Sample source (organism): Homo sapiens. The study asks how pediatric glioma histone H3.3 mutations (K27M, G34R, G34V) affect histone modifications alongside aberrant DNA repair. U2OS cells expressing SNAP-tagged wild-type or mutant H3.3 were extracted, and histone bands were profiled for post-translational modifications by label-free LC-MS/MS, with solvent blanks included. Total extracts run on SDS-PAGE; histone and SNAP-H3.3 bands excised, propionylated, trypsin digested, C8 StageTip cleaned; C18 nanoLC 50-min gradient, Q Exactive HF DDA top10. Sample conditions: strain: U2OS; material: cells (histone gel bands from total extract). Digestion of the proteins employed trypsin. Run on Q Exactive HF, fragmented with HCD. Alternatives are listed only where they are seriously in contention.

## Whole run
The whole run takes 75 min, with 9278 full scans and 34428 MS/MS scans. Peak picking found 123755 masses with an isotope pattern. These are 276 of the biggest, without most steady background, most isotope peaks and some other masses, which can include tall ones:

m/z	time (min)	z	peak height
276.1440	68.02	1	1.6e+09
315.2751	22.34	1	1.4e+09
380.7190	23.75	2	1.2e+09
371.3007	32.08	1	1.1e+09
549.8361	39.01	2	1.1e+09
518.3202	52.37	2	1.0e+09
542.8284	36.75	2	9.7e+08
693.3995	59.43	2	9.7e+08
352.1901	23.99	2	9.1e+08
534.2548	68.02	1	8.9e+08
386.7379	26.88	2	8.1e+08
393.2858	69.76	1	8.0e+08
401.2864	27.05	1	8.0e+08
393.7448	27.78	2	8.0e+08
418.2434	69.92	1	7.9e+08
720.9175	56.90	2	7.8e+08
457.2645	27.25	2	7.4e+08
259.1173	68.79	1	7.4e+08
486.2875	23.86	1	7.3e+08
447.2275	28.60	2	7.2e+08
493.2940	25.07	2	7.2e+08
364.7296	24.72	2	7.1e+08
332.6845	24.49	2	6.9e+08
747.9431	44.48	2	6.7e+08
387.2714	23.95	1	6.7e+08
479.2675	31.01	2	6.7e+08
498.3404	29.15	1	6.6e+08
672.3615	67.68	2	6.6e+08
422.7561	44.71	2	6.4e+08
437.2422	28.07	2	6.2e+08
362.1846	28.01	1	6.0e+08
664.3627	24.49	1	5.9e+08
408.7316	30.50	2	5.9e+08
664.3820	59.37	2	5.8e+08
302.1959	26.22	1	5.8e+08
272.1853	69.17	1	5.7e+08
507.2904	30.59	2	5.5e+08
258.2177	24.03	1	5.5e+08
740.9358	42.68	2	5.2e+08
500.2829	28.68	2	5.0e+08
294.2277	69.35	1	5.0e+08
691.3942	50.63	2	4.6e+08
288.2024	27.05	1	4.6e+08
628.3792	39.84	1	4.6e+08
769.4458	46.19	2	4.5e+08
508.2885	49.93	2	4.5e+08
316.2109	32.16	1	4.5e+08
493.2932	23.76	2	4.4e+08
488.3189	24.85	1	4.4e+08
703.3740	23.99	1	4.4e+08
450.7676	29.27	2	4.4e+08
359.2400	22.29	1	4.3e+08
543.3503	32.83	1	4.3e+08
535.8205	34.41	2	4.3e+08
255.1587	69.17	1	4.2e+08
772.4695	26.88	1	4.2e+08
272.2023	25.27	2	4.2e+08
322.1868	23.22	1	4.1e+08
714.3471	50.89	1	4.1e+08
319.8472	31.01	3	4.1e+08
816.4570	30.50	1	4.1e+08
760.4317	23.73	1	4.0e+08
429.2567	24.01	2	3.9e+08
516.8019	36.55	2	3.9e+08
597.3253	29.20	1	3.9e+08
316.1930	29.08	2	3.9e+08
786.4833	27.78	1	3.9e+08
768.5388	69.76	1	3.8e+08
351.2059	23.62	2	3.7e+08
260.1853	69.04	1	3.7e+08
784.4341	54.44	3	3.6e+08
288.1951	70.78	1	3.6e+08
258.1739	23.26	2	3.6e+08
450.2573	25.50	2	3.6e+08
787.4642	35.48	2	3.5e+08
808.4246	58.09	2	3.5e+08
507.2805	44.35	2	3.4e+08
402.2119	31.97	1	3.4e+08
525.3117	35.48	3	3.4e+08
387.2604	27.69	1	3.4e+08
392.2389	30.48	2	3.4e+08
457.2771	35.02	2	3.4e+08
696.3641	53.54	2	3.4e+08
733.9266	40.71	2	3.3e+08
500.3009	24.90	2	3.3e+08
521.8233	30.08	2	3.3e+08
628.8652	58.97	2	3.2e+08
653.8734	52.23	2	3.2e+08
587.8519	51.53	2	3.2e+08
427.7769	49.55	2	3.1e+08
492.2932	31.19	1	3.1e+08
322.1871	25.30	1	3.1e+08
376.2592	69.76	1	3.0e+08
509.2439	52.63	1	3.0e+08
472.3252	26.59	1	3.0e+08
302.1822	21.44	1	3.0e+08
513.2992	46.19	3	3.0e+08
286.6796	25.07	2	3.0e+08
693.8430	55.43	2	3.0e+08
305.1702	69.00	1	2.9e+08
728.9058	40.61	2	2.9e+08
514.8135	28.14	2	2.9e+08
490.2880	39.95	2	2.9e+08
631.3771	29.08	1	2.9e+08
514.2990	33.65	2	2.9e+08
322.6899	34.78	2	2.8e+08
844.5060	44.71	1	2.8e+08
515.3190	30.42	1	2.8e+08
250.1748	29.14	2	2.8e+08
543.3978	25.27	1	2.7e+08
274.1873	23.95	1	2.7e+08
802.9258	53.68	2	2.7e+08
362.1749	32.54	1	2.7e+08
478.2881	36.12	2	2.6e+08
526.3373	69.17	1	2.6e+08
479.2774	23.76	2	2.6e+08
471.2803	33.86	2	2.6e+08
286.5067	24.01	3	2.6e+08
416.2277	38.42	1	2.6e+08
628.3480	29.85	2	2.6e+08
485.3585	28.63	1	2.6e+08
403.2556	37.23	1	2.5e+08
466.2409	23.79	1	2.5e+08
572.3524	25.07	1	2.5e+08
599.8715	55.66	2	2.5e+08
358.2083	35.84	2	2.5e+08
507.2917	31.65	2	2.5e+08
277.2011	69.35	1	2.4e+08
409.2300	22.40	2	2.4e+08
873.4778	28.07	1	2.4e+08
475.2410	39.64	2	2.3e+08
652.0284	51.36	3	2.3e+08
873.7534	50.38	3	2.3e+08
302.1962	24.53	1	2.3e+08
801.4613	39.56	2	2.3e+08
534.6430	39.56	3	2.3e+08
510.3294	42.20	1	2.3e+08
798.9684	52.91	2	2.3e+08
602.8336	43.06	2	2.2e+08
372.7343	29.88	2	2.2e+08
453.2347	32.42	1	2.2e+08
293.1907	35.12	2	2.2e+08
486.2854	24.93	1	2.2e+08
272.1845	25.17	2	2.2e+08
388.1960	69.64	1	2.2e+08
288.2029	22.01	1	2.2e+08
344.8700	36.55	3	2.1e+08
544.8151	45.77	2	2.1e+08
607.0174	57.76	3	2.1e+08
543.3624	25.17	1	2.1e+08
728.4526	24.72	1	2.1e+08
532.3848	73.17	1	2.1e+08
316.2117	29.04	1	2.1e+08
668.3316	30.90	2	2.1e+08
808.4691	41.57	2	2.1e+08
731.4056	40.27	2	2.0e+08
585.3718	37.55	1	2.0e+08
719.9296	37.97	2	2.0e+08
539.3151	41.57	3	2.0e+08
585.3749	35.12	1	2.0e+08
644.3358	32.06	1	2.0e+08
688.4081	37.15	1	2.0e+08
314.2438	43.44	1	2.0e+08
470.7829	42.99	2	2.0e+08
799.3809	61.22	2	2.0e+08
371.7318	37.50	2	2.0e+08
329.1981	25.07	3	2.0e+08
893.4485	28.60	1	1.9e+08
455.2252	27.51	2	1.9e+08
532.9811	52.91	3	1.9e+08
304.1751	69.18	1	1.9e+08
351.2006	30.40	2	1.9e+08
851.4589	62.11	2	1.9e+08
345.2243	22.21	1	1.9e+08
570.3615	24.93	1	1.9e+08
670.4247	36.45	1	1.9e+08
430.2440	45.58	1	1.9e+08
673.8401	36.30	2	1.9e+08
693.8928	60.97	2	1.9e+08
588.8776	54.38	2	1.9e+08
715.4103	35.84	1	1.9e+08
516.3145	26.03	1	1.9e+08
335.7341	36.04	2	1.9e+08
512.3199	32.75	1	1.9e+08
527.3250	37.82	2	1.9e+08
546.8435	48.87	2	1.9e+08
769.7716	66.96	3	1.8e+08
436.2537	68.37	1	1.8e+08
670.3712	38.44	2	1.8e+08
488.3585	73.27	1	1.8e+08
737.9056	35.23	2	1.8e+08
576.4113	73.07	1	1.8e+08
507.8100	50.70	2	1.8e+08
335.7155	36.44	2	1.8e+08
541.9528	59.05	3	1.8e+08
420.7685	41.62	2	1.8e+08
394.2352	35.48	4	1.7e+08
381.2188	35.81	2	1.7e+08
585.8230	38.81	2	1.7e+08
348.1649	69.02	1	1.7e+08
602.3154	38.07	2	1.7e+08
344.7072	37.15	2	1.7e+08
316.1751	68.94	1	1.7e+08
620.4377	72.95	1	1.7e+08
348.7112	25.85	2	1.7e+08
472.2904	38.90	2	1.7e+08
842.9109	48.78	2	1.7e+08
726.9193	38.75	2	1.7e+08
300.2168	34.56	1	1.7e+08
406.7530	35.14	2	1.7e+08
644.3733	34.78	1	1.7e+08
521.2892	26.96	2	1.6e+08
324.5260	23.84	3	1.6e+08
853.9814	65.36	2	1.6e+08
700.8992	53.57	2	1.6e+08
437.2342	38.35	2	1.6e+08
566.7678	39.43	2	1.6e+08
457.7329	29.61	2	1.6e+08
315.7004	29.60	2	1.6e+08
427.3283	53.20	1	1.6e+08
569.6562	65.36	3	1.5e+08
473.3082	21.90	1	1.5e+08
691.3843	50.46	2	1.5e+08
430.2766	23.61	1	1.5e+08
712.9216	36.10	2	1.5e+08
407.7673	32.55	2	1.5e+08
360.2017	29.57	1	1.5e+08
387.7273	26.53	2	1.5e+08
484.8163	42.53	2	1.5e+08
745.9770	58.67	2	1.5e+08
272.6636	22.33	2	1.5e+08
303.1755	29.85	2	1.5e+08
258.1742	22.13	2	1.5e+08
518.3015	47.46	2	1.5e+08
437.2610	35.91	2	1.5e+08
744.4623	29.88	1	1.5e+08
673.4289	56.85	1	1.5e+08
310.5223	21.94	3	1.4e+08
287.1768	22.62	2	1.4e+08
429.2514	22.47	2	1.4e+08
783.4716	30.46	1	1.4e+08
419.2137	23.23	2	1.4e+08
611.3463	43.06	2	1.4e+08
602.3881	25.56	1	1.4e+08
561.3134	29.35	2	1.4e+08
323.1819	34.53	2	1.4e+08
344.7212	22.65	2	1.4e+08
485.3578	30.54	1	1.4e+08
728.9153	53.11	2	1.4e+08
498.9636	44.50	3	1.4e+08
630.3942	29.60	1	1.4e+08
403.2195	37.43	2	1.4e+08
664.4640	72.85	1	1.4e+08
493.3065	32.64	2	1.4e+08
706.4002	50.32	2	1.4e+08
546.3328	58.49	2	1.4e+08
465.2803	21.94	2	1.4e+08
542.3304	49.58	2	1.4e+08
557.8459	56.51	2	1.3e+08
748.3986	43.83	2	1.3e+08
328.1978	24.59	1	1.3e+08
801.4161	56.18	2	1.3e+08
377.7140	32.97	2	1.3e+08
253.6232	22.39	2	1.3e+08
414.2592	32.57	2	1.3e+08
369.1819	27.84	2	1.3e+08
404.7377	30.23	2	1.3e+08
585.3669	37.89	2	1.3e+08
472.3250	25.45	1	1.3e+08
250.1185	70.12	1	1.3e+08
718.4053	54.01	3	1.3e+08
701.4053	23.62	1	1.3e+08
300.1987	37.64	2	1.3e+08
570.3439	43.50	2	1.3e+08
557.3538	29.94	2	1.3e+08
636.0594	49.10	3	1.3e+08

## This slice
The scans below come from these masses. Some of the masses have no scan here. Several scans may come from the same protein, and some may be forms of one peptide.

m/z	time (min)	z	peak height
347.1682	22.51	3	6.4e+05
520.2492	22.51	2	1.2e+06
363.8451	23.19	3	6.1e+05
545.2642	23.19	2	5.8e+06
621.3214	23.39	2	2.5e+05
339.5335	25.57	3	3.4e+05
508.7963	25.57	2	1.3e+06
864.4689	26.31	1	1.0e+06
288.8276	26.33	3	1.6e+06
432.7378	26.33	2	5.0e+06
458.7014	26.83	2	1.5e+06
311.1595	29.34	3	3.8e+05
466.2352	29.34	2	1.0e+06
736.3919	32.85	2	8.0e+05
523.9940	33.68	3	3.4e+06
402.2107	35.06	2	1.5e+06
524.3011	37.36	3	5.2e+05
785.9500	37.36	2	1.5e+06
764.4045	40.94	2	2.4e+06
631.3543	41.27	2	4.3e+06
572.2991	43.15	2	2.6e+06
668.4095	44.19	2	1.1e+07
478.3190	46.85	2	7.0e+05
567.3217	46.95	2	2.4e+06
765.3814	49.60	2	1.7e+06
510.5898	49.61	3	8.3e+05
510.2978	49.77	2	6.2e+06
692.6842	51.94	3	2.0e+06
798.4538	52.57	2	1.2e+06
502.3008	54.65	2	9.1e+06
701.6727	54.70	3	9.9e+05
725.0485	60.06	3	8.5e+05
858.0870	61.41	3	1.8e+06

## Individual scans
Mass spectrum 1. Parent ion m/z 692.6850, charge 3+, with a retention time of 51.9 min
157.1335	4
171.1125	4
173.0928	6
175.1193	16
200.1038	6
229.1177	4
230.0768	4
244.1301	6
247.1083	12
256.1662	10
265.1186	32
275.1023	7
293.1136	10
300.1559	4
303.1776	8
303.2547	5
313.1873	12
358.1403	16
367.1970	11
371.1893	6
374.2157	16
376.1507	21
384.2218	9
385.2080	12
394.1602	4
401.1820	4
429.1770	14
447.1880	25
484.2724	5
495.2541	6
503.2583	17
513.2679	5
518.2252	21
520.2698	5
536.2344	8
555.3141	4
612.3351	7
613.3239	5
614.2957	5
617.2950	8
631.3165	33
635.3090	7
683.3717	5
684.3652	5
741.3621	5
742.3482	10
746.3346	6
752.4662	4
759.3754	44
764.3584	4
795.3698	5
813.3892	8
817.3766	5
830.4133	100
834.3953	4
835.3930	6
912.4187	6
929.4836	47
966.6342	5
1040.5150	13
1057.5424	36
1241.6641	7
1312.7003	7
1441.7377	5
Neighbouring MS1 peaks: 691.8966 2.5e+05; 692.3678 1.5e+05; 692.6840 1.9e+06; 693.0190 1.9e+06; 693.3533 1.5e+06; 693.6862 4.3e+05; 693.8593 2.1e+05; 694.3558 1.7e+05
Rank 1: EYTAAVEAK(prop)QVAQQEAQR, 0.90
Annotation:
y7	830.41
y8	929.48
y6	759.38
y9	1057.54
y5	631.32
a2	265.12
b4-H2O	447.19
b5-H2O	518.23
b3-H2O	376.15
y4	503.26
y3	374.22
y1	175.12
y9-NH3	1040.52
int(K(prop)Q)	313.19
int(EAK(prop))	385.21
int(EAK(prop)-H2O)	367.20
y6-NH3	742.35
int(AK(prop))	256.17
b2	293.11
int(AK(prop)Q)	384.22
y7-NH3	813.39
b5	536.23
b6-H2O	617.30
y2	303.18
b2-H2O	275.10
y10	1241.66
y10-H2O++	612.34
b6	635.31
y11	1312.70
y6-H2O++	371.19
int(TAA)	244.13
int(TA)	173.09
int(AQ)	200.10
b7-H2O	746.33
b8	835.39
y9-H2O++	520.27
y5-NH3	614.30
y6-H2O	741.36
y12	1441.74
int(EAK(prop)Q)	513.27
b8-H2O	817.38
int(VE)	229.12
int(AVE)	300.16
int(AV)	171.11
b3	394.16

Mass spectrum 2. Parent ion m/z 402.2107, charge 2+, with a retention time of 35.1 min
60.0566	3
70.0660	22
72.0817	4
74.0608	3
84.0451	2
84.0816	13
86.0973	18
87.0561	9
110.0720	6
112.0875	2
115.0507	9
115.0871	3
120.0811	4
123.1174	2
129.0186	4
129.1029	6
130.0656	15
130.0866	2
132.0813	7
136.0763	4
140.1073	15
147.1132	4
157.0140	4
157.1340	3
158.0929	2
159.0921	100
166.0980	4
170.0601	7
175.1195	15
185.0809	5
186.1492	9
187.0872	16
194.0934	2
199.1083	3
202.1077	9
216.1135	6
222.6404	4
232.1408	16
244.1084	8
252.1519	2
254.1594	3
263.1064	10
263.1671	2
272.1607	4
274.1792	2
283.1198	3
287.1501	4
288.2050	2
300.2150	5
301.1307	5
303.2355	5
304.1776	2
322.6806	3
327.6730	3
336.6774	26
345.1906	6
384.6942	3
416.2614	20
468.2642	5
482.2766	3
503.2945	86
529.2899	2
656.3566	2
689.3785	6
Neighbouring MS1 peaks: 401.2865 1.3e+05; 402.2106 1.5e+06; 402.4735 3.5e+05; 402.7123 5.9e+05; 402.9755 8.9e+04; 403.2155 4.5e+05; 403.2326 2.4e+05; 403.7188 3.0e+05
Rank 1: GGWSK(prop)GR, 0.90
Annotation:
imm W	159.09
y4	503.29
y5-NH3++	336.68
y3	416.26
y2	232.14
y1	175.12
b2	115.05
a2	87.06
int(GW)	244.11
y5++	345.19
y5	689.38
int(GW-CO)	216.11
b3	301.13
int(SK(prop))	272.16
b3-H2O	283.12
imm R-NH3	112.09
y1-NH3	158.09
y4++	252.15

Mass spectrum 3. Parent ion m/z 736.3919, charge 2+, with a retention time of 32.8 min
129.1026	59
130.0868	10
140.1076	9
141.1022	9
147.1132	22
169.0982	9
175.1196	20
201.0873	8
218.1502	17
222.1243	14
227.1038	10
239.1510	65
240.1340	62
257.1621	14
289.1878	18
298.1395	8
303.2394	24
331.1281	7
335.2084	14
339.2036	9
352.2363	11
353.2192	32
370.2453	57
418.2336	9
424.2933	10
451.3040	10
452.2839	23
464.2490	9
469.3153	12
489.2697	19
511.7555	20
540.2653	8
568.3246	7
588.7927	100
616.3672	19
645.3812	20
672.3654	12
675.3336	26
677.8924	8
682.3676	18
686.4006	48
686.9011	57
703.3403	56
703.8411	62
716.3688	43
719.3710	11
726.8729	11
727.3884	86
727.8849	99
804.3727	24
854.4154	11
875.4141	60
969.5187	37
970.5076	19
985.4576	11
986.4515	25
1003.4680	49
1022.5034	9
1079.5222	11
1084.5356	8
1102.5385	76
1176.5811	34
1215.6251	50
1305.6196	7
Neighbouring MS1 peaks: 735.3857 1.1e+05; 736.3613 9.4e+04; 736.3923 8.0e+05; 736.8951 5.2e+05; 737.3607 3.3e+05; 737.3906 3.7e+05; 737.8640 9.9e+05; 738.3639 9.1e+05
Rank 1: QKIVQAEGEAEAAK, 0.99
Annotation:
prec-NH3++	727.88
prec-H2O++	727.39
y11	1102.54
b2-H2O	239.15
b2-NH3	240.13
y9	875.41
y1-H2O	129.10
b3	370.25
y12	1215.63
y10	1003.47
b3-NH3	353.22
y7	675.33
y10-NH3	986.45
y8	804.37
b4-NH3	452.28
y1	147.11
y5	489.27
y3	289.19
y2	218.15
b2	257.16
b4	469.32
y13++	672.37
b3-H2O	352.24
y10-H2O	985.46
y1-NH3	130.09
b4-H2O	451.30
y4	418.23
int(AE)	201.09
y11-H2O	1084.54

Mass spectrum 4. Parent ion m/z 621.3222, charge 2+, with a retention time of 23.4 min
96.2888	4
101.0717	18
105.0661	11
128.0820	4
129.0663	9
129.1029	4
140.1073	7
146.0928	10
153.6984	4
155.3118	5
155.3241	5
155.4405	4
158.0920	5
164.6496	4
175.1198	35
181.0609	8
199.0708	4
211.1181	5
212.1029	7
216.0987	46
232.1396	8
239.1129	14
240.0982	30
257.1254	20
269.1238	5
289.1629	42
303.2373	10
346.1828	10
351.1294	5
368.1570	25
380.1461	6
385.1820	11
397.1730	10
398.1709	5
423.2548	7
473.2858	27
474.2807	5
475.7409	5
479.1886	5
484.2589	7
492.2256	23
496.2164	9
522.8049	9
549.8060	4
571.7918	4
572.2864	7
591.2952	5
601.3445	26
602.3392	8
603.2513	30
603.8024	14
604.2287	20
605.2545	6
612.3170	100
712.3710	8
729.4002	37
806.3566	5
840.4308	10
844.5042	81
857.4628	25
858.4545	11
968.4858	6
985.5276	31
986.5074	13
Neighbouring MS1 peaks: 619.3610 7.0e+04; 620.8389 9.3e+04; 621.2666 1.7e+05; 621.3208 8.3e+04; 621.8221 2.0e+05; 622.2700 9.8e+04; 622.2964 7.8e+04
Rank 1: QQQQQQK(prop)GGR, 0.90
Annotation:
prec-H2O++	612.32
y3	289.16
y6	729.40
y1	175.12
y8	985.53
b2-NH3	240.10
y4	473.29
y5	601.34
b3-NH3	368.16
y7	857.46
b2	257.13
a1	101.07
b2-H2O	239.11
b3	385.18
y7-NH3	840.43
b4-NH3	496.22
y6-NH3	712.37
y2	232.14
y8-NH3	968.49
y1-NH3	158.09

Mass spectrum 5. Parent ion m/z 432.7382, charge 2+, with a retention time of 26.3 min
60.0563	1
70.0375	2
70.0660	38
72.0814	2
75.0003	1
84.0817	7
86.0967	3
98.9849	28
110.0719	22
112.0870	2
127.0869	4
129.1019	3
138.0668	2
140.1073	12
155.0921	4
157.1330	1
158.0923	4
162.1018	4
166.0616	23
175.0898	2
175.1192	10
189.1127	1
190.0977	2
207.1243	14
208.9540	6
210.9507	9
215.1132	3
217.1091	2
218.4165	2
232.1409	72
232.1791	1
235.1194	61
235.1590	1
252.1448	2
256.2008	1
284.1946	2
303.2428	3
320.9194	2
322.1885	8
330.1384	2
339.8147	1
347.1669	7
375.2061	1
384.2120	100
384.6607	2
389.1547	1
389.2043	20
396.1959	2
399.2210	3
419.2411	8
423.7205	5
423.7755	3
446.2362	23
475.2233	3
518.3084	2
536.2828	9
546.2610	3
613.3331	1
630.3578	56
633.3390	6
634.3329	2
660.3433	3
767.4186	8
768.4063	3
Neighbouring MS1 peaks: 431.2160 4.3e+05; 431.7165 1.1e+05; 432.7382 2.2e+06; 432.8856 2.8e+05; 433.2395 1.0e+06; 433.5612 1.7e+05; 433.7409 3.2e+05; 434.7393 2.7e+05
Rank 1: PHK(prop)VDGR, 0.90
Annotation:
y6++	384.21
y2	232.14
b2	235.12
y5	630.36
imm P	70.07
y4	446.24
imm H	110.07
a2	207.12
y1	175.12
int(HK(prop)VD)	536.28
y6	767.42
b3	419.24
int(HK(prop))	322.19
y3	347.17
b5	633.34
y1-NH3	158.09
y2-NH3	215.11
imm R-NH3	112.09
b2-H2O	217.11
y3-NH3	330.14
imm V	72.08
int(K(prop)V)	284.19
b4	518.31
y5-NH3	613.33
int(K(prop)V-CO)	256.20
y6-H2O++	375.21

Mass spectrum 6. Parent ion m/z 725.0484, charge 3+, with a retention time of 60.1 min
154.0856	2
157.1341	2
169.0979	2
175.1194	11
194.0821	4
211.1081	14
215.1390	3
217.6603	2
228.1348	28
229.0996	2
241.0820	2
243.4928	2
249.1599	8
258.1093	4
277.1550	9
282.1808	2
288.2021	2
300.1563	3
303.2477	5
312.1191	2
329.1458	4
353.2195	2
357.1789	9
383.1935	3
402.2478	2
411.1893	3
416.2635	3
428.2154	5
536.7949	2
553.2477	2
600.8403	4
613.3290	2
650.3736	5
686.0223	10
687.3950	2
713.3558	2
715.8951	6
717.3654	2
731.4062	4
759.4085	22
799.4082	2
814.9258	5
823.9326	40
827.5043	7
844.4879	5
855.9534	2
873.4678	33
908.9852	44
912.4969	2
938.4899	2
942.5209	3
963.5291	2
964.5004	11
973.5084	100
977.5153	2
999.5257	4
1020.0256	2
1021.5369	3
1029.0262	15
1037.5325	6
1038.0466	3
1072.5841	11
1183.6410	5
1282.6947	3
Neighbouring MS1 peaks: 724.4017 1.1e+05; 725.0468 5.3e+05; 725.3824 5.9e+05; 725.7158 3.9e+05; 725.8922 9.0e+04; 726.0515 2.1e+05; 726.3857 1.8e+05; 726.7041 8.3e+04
Rank 1: unidentified

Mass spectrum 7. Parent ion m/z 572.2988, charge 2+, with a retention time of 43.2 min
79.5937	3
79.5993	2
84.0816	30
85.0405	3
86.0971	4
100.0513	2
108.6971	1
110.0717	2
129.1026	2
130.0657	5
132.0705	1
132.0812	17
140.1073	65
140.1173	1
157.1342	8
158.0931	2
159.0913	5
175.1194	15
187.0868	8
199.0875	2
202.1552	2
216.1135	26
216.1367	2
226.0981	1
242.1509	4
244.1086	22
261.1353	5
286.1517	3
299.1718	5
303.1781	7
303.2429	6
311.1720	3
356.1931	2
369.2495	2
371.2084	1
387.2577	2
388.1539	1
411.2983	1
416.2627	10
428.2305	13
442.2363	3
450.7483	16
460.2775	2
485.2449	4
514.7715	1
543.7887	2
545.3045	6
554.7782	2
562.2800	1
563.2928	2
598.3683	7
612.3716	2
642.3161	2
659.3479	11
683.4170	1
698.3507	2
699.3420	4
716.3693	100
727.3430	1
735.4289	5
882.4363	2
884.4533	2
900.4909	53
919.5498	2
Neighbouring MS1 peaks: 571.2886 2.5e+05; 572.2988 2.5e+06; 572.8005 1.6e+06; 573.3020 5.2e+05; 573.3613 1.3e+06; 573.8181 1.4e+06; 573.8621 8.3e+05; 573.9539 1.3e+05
Rank 1: GWK(prop)GNELQR, 0.90
Annotation:
y6	716.37
y7	900.49
a2	216.11
b2	244.11
y7++	450.75
y1	175.12
b3	428.23
y5	659.35
y3	416.26
y2	303.18
y4	545.30
imm W	159.09
y6-NH3	699.34
int(K(prop)G)	242.15
imm L/I	86.10
y7-NH3++	442.24
y2-NH3	286.15
prec-H2O++	563.29
int(K(prop)GN)	356.19
y8++	543.79
y1-NH3	158.09
y5-NH3	642.32
int(WK(prop))	371.21
b2-H2O	226.10

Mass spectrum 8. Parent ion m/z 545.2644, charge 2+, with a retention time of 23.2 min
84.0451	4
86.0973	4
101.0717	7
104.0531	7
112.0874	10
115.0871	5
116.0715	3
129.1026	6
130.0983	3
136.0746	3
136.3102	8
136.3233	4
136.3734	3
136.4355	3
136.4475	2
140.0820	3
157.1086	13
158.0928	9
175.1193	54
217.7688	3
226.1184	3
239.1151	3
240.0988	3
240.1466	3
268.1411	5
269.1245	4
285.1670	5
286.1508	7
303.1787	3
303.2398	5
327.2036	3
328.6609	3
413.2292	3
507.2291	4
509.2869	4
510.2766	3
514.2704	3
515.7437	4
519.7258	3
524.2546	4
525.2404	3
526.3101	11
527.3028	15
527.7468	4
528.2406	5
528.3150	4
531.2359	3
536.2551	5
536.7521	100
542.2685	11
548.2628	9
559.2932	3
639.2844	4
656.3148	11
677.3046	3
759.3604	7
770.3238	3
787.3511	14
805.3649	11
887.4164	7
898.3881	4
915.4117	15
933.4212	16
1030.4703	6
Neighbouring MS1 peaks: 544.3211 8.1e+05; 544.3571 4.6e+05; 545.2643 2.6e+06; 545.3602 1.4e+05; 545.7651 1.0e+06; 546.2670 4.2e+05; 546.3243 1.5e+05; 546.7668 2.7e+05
Rank 1: RQQENMQR, 0.99
Annotation:
prec-NH3++	536.75
y1	175.12
y7	933.42
b7	915.41
b6	787.35
y1-H2O	157.11
b5	656.31
y6	805.36
b4	542.27
imm R-NH3	112.09
y4	548.26
y1-NH3	158.09
y2-NH3	286.15
a7	887.42
imm Q	101.07
imm M	104.05
a6	759.36
b2-NH3	268.14
b2	285.17
prec-H2O++	536.26
b7-NH3	898.39
b4-H2O	524.25
imm E-H2O	84.05
b5-NH3	639.28
b3	413.23
b6-NH3	770.32
a4	514.27
y2	303.18
y5	677.30
b4-NH3	525.24
b5++	328.66
y4-NH3	531.24

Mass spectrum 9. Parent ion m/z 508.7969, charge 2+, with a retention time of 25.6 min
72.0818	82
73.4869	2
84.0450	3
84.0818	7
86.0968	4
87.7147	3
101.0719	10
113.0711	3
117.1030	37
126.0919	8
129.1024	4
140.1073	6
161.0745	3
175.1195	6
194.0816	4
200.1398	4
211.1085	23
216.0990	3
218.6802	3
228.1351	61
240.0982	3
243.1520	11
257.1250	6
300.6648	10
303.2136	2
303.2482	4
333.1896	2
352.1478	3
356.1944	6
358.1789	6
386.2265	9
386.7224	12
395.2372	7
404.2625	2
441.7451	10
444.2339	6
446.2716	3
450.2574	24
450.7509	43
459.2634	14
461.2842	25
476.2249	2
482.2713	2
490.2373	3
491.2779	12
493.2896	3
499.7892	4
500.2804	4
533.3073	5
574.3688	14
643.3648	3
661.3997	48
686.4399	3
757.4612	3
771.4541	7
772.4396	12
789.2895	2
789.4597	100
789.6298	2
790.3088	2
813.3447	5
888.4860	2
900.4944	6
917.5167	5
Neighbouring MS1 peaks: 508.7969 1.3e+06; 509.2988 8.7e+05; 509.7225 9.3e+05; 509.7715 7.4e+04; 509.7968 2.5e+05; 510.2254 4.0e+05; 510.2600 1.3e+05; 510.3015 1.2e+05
Rank 1: VQQSLGTRK, 0.99
Annotation:
y7	789.46
imm V	72.08
b2	228.14
y6	661.40
y8-NH3++	450.75
y4	461.28
y8-H2O++	450.26
b2-NH3	211.11
y8++	459.26
y5	574.37
y7-NH3	772.44
y7-NH3++	386.72
imm Q	101.07
y7-H2O++	386.23
imm K-NH3	84.08
y7++	395.24
y7-H2O	771.45
y8-NH3	900.49
int(QQ)	257.13
b3	356.19
y8	917.52
prec-H2O++	499.79
y1-H2O	129.10
prec-NH3++	500.28
imm L/I	86.10
a2	200.14
int(QS)	216.10
imm Q-NH3	84.05
y2	303.21
y3	404.26

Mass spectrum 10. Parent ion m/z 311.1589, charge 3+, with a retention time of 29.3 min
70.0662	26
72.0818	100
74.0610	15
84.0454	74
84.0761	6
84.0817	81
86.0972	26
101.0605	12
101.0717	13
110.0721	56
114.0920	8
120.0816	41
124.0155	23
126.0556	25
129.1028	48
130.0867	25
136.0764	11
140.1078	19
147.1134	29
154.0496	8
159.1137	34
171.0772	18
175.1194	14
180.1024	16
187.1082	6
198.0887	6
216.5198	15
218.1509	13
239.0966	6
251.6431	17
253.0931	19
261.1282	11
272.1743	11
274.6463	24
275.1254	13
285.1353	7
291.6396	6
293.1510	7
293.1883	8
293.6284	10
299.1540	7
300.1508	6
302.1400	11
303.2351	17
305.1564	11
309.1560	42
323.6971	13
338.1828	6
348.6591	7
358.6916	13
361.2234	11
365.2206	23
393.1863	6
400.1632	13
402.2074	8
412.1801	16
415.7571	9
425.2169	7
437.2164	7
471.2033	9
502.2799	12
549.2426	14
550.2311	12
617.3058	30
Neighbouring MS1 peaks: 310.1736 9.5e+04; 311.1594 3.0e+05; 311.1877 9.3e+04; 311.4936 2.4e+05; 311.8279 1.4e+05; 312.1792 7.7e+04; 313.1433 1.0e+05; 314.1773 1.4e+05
Rank 1: QSVDHFAK, 0.99
Annotation:
imm V	72.08
imm K-NH3	84.08
imm Q-NH3	84.05
imm H	110.07
y1-H2O	129.10
y5++	309.16
imm F	120.08
int(SV-CO)	159.11
y5	617.31
y1	147.11
y1-NH3	130.09
y3	365.22
int(DH)	253.09
y4++	251.64
b4-H2O	412.18
y1++	74.06
b5-H2O	549.24
a1	101.07
b5-H2O++	275.13
int(DHF)	400.16
y2	218.15
y6++	358.69
b5-NH3	550.23
y4	502.28
prec-H2O+++	305.16
int(DHFA)	471.20
y7++	402.21
int(HF)	285.14
b6-H2O++	348.66
y5-H2O++	300.15
int(SV)	187.11
b7++	393.19
b2-H2O	198.09

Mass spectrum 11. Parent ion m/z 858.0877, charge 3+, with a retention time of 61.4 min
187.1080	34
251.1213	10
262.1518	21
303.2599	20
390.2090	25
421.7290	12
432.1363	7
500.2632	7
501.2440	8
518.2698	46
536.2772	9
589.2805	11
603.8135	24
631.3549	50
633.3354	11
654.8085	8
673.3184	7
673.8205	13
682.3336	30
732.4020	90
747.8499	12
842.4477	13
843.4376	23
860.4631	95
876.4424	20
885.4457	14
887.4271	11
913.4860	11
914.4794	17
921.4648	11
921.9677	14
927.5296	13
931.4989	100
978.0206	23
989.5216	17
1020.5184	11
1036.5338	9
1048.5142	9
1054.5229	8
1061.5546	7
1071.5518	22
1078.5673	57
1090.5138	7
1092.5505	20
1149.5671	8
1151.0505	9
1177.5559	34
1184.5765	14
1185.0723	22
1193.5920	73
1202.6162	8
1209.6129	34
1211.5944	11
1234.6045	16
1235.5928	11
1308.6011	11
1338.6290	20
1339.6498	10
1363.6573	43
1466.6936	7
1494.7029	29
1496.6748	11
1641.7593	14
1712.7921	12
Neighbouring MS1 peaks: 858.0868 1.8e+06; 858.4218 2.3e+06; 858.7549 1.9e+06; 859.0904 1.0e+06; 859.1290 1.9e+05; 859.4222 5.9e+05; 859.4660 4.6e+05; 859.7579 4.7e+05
Rank 1: SVSDNDIRK(prop)YEMFAQTLQQSR, 0.90
Annotation:
y8	931.50
y7	860.46
y6	732.40
y19++	1193.59
y9	1078.57
y5	631.35
y4	518.27
b11	1363.66
b2	187.11
y10	1209.61
b11++	682.33
b12	1494.70
y3	390.21
y7-NH3	843.44
y15++	978.02
b9	1071.55
y19-NH3++	1185.07
y2	262.15
y11	1338.63
y17++	1092.55
y8-NH3	914.48
b10	1234.60
y14++ isotope	921.97
b13	1641.76
y19-H2O++	1184.58
y7-H2O	842.45
b11-NH3++	673.82
b14	1712.79
y7-H2O++	421.73
b12++	747.85
y14++	921.46
y8-H2O	913.49
int(RK(prop)YE)	633.34
b8	887.43
y4-NH3++	251.12
b9++	536.28
y4-NH3	501.24
b9-NH3	1054.52
y9-NH3	1061.55
a12	1466.69
int(SDND)	432.14
b11-H2O++	673.32
y4-H2O	500.26

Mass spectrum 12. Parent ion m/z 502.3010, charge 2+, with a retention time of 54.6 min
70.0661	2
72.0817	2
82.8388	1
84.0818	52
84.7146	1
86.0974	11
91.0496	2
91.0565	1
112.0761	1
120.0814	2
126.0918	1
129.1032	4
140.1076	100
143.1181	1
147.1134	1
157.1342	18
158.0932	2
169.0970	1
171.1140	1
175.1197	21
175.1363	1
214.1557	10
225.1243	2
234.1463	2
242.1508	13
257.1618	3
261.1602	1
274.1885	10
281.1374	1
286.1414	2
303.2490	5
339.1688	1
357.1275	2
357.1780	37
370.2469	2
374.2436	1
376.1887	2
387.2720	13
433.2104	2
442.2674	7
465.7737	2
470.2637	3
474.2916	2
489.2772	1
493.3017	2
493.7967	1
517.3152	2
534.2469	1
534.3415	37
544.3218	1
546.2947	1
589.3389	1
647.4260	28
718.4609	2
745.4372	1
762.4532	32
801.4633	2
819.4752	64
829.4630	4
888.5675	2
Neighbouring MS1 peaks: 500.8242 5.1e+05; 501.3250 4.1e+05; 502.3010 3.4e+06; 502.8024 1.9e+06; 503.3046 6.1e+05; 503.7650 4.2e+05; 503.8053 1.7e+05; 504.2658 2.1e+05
Rank 1: K(prop)GDIFLVR, 0.85
Annotation:
y7	819.48
y4	534.34
b3	357.18
y6	762.45
y5	647.43
y1	175.12
a1	157.13
y3	387.27
b2	242.15
imm L/I	86.10
y2	274.19
a2	214.16
a4	442.27
y2-NH3	257.16
b4	470.26
imm V	72.08
y3-NH3	370.25
int(GDI)	286.14
int(GDIF)	433.21
y1-NH3	158.09
prec-H2O++	493.30
imm F	120.08
y7-H2O	801.46
y4-NH3	517.32
b2-NH3	225.12
int(DIF)	376.19
int(IF)	261.16
b3-H2O	339.17
int(IFL)	374.24

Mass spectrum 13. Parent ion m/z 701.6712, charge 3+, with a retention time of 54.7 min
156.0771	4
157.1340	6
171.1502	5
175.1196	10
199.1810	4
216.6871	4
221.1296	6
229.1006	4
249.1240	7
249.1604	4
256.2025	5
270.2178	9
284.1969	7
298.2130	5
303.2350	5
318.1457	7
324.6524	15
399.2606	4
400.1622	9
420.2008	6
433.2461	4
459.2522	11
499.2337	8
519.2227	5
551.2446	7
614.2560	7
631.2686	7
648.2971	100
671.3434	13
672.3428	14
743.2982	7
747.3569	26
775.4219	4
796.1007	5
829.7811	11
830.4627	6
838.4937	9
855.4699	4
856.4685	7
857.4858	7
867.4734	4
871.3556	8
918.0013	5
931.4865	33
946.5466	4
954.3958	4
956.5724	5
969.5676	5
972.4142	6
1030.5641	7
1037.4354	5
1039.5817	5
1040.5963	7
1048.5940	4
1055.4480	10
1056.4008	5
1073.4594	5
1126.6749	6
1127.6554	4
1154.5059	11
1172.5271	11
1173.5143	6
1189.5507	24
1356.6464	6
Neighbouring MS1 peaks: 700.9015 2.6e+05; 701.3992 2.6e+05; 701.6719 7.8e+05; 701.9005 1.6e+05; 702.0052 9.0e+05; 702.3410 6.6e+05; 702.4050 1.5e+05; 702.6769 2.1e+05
Rank 1: DFHVDEQTTVK(prop)VPMMNR, 0.90
Annotation:
y5	648.30
y7	931.49
y6	747.36
y5++	324.65
y11-NH3++	672.34
b10	1172.53
b10-H2O	1154.51
b9-H2O	1055.45
y1	175.12
b3	400.16
b7	871.36
b4	499.23
y5-NH3	631.27
y8	1030.56
b5	614.26
b6	743.30
y4	551.24
int(VK(prop))	284.20
y3	420.20
b8	972.41
b11	1356.65
int(VK(prop)-CO)	256.20
b9	1073.46
int(PM)	229.10
b8-H2O	954.40

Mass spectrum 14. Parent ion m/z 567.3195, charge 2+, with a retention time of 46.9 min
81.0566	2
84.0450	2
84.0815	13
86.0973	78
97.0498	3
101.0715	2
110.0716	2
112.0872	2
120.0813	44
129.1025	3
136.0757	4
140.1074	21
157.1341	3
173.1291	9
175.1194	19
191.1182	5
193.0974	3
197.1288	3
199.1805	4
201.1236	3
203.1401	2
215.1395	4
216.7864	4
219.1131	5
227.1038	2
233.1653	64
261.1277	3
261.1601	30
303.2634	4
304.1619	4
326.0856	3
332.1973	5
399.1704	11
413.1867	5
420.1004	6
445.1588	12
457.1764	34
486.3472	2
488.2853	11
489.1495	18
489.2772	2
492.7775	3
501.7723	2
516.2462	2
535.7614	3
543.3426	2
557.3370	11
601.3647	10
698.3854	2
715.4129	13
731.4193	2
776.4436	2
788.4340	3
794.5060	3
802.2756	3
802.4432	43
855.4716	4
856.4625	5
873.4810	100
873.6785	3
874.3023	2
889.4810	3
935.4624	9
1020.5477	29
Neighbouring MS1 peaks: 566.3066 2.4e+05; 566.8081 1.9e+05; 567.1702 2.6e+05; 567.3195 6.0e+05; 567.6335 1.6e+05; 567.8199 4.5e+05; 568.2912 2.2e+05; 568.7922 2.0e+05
Rank 1: IFASNLK(prop)ER, 0.90
Annotation:
y7	873.48
imm L/I	86.10
a2	233.17
imm F	120.08
y6	802.44
b2	261.16
y8	1020.55
y1	175.12
y5	715.41
y3	488.29
y4	601.36
int(FA)	219.11
int(FA-CO)	191.12
b3	332.20
y7-H2O	855.47
y2	304.16
y5-NH3	698.39
y8-H2O++	501.77
imm E-H2O	84.05
b5-NH3	516.25
imm R-NH3	112.09

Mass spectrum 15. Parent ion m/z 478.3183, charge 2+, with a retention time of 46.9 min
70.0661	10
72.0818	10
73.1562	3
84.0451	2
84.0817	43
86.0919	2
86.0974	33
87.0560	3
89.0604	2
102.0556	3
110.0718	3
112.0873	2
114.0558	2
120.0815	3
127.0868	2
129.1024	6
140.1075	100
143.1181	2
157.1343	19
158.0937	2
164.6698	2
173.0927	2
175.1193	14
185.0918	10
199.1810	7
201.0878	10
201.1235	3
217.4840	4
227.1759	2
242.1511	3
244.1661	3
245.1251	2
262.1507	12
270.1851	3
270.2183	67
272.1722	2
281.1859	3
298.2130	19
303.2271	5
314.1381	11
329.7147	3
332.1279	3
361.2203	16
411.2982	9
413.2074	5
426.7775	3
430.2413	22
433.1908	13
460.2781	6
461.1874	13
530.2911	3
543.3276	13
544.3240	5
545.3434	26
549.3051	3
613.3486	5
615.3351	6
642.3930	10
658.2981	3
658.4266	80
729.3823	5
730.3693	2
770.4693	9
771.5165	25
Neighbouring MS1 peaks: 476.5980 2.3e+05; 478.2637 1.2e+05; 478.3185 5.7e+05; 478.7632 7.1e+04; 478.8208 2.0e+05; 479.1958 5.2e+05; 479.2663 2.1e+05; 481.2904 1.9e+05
Rank 1: K(prop)LLK(prop)VSR, 0.90
Annotation:
y5	658.43
a2	270.22
imm L/I	86.10
y4	545.34
y6	771.52
b2	298.21
a1	157.13
y3	361.22
y1	175.12
y2	262.15
imm V	72.08
b3	411.30
int(LL-CO)	199.18
b2-NH3	281.19
y5++	329.71
imm R-NH3	112.09
int(LL)	227.18
y2-NH3	245.13
y1-NH3	158.09

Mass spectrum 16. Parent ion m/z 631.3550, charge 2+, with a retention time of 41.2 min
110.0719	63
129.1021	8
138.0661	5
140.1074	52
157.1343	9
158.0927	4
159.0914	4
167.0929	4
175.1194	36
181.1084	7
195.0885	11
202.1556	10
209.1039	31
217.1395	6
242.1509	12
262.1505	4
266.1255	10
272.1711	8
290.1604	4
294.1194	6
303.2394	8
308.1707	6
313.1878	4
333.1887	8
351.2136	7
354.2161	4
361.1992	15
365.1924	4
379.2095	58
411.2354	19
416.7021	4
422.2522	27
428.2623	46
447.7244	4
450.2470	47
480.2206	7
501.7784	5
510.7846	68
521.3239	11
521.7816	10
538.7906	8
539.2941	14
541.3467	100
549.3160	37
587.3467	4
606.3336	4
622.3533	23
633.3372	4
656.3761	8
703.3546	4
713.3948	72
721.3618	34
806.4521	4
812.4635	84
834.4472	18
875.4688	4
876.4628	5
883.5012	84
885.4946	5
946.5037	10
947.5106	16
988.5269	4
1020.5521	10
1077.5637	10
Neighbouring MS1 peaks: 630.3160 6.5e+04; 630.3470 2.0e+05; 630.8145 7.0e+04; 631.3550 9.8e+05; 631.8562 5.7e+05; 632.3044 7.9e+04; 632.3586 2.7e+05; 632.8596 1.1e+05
Rank 1: K(prop)GHAVGDIPGVR, 0.65; (prop)-KGHAVGDIPGVR, 0.20
Annotation under the best match:
y5	541.35
y9	883.50
y8	812.46
y7	713.39
y10++	510.78
imm H	110.07
b3	379.21
b4	450.25
y4	428.26
b5	549.32
y1	175.12
b7	721.36
int(HA)	209.10
a4	422.25
prec-H2O++	622.35
y4-NH3	411.24
b8	834.45
b3-H2O	361.20
y11++	539.29
b2	242.15
int(GH)	195.09
a5	521.32
y10	1020.55
int(GHA)	266.13
a1	157.13
y6	656.38
int(HA-CO)	181.11
a3	351.21
int(HAV)	308.17
y10-H2O++	501.78
b7-H2O	703.35
int(GH-CO)	167.09
a8	806.45
y1-NH3	158.09
b10	988.53
b6	606.33
int(GHAV)	365.19

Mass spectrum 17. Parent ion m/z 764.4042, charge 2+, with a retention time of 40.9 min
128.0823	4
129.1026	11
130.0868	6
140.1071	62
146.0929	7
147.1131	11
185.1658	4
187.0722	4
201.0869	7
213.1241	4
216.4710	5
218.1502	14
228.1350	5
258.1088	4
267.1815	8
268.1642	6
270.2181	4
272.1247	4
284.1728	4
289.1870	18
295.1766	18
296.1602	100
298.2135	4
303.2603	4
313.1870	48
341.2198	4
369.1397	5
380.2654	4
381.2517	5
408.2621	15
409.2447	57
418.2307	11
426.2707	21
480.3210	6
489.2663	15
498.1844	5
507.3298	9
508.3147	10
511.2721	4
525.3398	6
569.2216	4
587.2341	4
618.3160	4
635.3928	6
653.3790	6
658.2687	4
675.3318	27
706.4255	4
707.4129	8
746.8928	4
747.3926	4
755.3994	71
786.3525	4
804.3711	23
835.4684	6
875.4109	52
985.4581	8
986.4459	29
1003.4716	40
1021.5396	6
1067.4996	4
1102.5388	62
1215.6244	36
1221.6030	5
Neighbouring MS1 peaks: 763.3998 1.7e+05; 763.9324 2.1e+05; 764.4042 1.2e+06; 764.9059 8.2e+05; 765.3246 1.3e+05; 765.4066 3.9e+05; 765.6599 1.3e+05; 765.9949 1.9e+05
Compared with scan 3, this peptide measures about 56.02 Da heavier. Recurring here: scan 3's y4, y5, y7, y8, y9, y10, y11 and y12. Shifted by that mass: that scan's b2 to 313.19, b3 to 426.27, b4 to 525.34.
Rank 1: QK(prop)IVQAEGEAEAAK, 0.90
Annotation:
b2-NH3	296.16
prec-H2O++	755.40
y11	1102.54
b3-NH3	409.24
y9	875.41
b2	313.19
y10	1003.47
y12	1215.62
y10-NH3	986.45
y7	675.33
y8	804.37
b3	426.27
b2-H2O	295.18
y3	289.19
y5	489.27
b3-H2O	408.26
y2	218.15
y1-H2O	129.10
y1	147.11
y4	418.23
b4-NH3	508.31
b4-H2O	507.33
y10-H2O	985.46
b6-NH3	707.41
int(AE)	201.09
b4	525.34
y1-NH3	130.09
b7-H2O	835.47
b9-H2O	1021.54
b5-H2O	635.39
b11-H2O	1221.60
int(VQ)	228.14
b9-H2O++	511.27
b6-H2O	706.43
int(EG)	187.07
int(K(prop)I-CO)	270.22
int(AEG)	258.11
int(AEA)	272.12
int(IVQ)	341.22
int(K(prop)I)	298.21
y6	618.32

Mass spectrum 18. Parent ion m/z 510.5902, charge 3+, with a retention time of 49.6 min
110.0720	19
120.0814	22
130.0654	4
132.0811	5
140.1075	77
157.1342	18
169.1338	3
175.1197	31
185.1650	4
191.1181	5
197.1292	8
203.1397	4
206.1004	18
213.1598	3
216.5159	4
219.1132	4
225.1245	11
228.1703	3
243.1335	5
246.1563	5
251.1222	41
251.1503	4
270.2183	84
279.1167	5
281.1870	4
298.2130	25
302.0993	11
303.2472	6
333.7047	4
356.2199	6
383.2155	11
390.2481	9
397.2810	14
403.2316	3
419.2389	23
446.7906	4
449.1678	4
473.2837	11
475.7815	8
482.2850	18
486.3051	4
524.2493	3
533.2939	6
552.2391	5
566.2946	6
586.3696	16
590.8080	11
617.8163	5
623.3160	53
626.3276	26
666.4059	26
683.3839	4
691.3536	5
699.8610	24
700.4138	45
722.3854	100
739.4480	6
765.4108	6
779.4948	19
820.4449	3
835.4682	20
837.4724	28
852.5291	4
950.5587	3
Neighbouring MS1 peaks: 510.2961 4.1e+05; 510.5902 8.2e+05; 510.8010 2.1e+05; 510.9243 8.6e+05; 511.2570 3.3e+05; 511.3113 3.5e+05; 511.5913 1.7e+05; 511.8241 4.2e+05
Rank 1: MFADDLHNLNK(prop)R, 0.85
Annotation:
y5	700.41
a2	251.12
y1	175.12
y6	837.47
y10++	626.33
y11++	699.86
y6++	419.24
imm F	120.08
imm H	110.07
y4	586.37
y9++	590.81
y3	473.28
int(ADD)	302.10
y7++	475.78
y8++	533.29
y10-NH3++	617.82
b2	279.12
y11-NH3++	691.35
y5-NH3	683.38
int(FADD)	449.17
y7	950.56
y6-NH3	820.44

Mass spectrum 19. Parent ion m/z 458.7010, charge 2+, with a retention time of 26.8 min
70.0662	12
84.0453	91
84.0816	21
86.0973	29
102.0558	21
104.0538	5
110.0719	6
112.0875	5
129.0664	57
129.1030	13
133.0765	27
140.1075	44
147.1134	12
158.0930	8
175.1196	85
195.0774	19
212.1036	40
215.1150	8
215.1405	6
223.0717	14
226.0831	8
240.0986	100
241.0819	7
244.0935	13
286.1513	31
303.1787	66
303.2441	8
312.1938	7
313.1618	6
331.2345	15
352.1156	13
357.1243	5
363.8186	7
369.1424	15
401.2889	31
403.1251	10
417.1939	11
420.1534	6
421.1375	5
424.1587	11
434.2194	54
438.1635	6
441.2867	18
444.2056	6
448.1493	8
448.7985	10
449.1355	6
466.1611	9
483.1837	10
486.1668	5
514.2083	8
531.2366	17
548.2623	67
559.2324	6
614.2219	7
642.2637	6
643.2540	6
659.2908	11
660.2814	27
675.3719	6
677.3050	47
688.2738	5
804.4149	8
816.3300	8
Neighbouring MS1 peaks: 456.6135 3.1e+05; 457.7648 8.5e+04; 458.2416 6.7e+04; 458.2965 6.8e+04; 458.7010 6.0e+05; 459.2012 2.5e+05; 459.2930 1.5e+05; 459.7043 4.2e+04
Compared with scan 8, the neutral mass is about 173.13 Da lighter. Recurring here: that scan's y1, y2, y4 and y5. Moved by the same mass: scan 8's b3 to 240.10 (b2 here), b4 to 369.14 (b3 here), b5 to 483.18 (b4 here), b6 to 614.22 (b5 here).
Rank 1: (pyro)-QQENMQR, 0.99
Annotation:
b2	240.10
a1	84.05
y1	175.12
y4	548.26
y2	303.18
y3	434.22
y5	677.31
a2	212.10
y2-NH3	286.15
y5-NH3	660.28
imm E	102.06
y4-NH3	531.24
b3	369.14
b2-NH3	223.07
int(EN)	244.09
b3-NH3	352.12
y3-NH3	417.19
y5-H2O	659.29
b4	483.18
b4-NH3	466.16
int(EN-H2O)	226.08
y1-NH3	158.09
b5	614.22
imm M	104.05
imm R-NH3	112.09

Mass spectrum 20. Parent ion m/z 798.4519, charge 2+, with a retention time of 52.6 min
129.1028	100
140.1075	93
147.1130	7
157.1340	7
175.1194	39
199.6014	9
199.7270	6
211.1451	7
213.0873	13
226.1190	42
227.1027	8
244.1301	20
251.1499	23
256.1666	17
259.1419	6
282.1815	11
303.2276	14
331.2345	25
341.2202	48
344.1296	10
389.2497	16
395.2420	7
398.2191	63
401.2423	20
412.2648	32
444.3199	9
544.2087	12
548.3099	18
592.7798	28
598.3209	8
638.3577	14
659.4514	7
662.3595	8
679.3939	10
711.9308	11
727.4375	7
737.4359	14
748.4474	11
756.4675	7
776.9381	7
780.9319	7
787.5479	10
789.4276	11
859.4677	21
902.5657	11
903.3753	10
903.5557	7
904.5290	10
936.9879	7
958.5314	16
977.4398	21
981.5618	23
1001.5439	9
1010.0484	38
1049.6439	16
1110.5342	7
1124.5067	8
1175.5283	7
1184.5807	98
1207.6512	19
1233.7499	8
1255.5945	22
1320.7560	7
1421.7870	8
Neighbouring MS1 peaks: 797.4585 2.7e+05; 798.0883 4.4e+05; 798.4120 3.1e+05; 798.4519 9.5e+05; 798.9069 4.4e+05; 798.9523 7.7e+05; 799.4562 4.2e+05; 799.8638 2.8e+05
Rank 1: AK(prop)RPEVPFPEITR, 0.90
Annotation:
y1	175.12
b3	412.26
b8	981.56
y7	859.47
b10	1207.65
b2	256.17
y8	958.53
y3	389.25
b5	638.36
b6	737.44
b12	1421.79
y11-NH3++	662.36
y5-NH3	598.32
b3-NH3	395.24
b11	1320.76
y2-NH3	259.14

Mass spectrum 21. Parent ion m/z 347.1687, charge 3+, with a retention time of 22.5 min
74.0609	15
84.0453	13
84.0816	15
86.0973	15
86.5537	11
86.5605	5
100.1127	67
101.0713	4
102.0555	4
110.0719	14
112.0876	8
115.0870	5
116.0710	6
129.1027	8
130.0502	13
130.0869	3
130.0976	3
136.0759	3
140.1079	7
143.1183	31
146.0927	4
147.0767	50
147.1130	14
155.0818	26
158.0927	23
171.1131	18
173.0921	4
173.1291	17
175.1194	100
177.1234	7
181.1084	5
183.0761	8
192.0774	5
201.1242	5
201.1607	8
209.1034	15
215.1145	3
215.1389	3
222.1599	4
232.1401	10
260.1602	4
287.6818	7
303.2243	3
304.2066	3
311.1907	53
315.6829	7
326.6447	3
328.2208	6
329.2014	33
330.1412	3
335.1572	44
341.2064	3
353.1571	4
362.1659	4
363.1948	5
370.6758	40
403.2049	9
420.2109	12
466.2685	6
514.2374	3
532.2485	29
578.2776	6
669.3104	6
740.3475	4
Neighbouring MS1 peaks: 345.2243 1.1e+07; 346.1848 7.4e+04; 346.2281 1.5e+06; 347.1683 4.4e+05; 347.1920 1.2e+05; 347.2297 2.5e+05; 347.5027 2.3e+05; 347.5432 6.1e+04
Rank 1: EAVAHENNR, 0.99
Annotation:
y1	175.12
y5++	335.16
y6++	370.68
y4	532.25
y1-NH3	158.09
imm H	110.07
imm E-H2O	84.05
y7++	420.21
y3	403.20
b2-H2O	183.08
imm R-NH3	112.09
y5	669.31
a2	173.09
a1	102.06
y6-NH3++	362.17
y6	740.35
y5-NH3++	326.64
y4-H2O	514.24

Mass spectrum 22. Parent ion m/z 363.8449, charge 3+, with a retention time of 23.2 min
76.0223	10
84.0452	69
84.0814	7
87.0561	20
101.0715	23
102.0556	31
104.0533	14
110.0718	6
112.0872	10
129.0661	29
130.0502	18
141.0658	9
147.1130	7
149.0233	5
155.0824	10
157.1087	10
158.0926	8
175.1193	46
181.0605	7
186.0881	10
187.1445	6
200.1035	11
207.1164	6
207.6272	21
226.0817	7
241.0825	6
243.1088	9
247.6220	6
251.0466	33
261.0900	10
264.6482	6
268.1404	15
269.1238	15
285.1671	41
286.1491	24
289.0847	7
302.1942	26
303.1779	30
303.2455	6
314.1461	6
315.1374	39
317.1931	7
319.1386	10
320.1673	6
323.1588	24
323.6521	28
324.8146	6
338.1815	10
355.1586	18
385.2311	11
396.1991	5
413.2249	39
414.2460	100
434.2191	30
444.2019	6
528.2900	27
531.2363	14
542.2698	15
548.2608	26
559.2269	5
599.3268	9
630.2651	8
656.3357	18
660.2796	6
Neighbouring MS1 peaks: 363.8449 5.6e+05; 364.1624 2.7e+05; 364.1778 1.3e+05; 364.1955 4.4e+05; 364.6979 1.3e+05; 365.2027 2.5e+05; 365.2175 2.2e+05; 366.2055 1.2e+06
Same neutral mass as scan 8, at another charge and at about the same time. Recurring here: scan 8's b2, b3, b4, y1, y2 and y4.
Rank 1: RQQENMQR, 0.99
Annotation:
imm E-H2O	84.05
y1	175.12
b2	285.17
b3	413.22
imm E	102.06
y3	434.22
y2	303.18
y4	548.26
y2-NH3	286.15
imm Q	101.07
imm N	87.06
b4	542.27
b2-NH3	268.14
y6+++	269.12
y4-NH3	531.24
imm M	104.05
a3	385.23
imm R-NH3	112.09
y1-H2O	157.11
y1-NH3	158.09
y5-NH3	660.28
b3++	207.12
b3-NH3	396.20

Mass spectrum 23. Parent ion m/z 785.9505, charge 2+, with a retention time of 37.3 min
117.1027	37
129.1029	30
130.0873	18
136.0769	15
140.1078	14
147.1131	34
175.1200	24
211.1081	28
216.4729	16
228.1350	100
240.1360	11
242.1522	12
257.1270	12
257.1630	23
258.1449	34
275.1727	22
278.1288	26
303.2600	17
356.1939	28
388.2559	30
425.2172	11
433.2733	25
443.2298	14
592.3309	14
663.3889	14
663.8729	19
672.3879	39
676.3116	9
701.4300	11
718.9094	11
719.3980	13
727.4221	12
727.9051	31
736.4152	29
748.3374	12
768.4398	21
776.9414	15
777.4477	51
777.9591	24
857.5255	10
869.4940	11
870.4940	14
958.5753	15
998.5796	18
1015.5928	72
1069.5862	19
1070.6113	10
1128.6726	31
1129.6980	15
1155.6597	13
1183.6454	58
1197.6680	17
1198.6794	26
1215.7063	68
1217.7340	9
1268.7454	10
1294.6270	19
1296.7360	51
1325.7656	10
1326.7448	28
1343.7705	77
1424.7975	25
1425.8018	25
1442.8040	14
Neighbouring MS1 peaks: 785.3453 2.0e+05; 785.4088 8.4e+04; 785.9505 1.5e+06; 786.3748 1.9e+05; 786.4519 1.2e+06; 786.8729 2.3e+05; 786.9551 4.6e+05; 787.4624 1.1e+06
Compared with scan 9, the neutral mass is about 554.31 Da heavier. Shared peaks include scan 9's b2 and b3. Shifted by that mass: scan 9's y2 to 857.53 (y6 here), y3 to 958.58 (y7 here), y4 to 1015.59 (y8 here), y5 to 1128.67 (y9 here), y6 to 1215.71 (y10 here).
Rank 1: VQQSLGTRK(prop)ELQK, 0.90
Annotation:
b2	228.14
y11	1343.77
y8	1015.59
y10	1215.71
b10	1183.65
b11	1296.74
prec-NH3++	777.45
y11++	672.39
y2-NH3	258.14
y1	147.11
y9	1128.67
y12-NH3++	727.91
y1-H2O	129.10
y3	388.26
y12++	736.42
b2-NH3	211.11
y11-NH3	1326.74
b3	356.19
y10-NH3	1198.68
b12 isotope	1425.80
b12	1424.80
y2-H2O	257.16
y2	275.17
y11-NH3++	663.87
y8-NH3	998.58
y1-NH3	130.09
y7	958.58
prec-H2O++	776.94
b4	443.23
y11-H2O++	663.39
b10++	592.33
b8	870.49
a10	1155.66
int(QQ)	257.13
y12-H2O++	727.42
int(LQ)	242.15
b4-H2O	425.22
y5	701.43
y6	857.53
y11-H2O	1325.77
a11	1268.75

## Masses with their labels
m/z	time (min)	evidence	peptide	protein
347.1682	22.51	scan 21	EAVAHENNR	NAPG
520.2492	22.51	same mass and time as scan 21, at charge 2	EAVAHENNR	NAPG
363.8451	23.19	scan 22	RQQENMQR	EIF3H
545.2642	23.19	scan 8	RQQENMQR	EIF3H
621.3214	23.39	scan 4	QQQQQQK(prop)GGR	HNRNPDL
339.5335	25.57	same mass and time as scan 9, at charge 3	VQQSLGTRK	BZW2
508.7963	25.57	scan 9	VQQSLGTRK	BZW2
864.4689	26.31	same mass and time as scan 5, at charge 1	PHK(prop)VDGR	HNRNPA1 (or a close relative)
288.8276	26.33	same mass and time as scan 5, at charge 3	PHK(prop)VDGR	HNRNPA1 (or a close relative)
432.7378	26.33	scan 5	PHK(prop)VDGR	HNRNPA1 (or a close relative)
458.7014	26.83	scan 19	(pyro)-QQENMQR	EIF3H
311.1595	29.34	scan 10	QSVDHFAK	BZW2
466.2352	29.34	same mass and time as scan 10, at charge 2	QSVDHFAK	BZW2
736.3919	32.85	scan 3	QKIVQAEGEAEAAK	PHB2
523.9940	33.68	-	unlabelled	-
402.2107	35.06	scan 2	GGWSK(prop)GR	HMG20A
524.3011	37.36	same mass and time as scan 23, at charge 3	VQQSLGTRK(prop)ELQK	BZW2
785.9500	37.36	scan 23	VQQSLGTRK(prop)ELQK	BZW2
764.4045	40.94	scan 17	QK(prop)IVQAEGEAEAAK	PHB2
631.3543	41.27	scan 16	K(prop)GHAVGDIPGVR (site uncertain)	RPS23
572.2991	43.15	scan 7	GWK(prop)GNELQR	MRPL51
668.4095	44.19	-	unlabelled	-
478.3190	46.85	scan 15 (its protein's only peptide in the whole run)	K(prop)LLK(prop)VSR	INO80E (rests on one peptide)
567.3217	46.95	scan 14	IFASNLK(prop)ER	BYSL
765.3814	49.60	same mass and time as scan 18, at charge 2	MFADDLHNLNK(prop)R	MRPL51
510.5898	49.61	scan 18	MFADDLHNLNK(prop)R	MRPL51
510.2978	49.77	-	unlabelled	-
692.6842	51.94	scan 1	EYTAAVEAK(prop)QVAQQEAQR	PHB2
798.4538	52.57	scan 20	AK(prop)RPEVPFPEITR	HMG20A
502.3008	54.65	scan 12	K(prop)GDIFLVR	VCP
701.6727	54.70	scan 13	DFHVDEQTTVK(prop)VPMMNR	SERPINA1 of Bos taurus, a contaminant
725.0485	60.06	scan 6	unlabelled	-
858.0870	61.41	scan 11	SVSDNDIRK(prop)YEMFAQTLQQSR	VCP

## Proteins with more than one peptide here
- Scans 1, 3 and 17: 2 peptides of Prohibitin-2 (PHB2, Q99623). These scans cover residues 192-209 and 223-236 of its 299 residues.
- Scans 2 and 20: 2 peptides of High mobility group protein 20A (HMG20A, Q9NP66). These scans cover residues 85-91 and 123-135 of its 347 residues.
- Scans 7 and 18: 2 peptides of Large ribosomal subunit protein mL51 (MRPL51, Q4U2R6). These scans cover residues 82-90 and 102-113 of its 128 residues.
- Scans 8, 19 and 22: 2 peptides of Eukaryotic translation initiation factor 3 subunit H (EIF3H, O15372). These scans cover residues 281-288 of its 352 residues.
- Scans 9, 10 and 23: 3 peptides of eIF5-mimic protein 1 (BZW2, Q9Y6E2). These scans cover residues 225-232 and 248-260 of its 419 residues.
- Scans 11 and 12: 2 peptides of Transitional endoplasmic reticulum ATPase (VCP, P55072). These scans cover residues 148-155 and 746-766 of its 806 residues.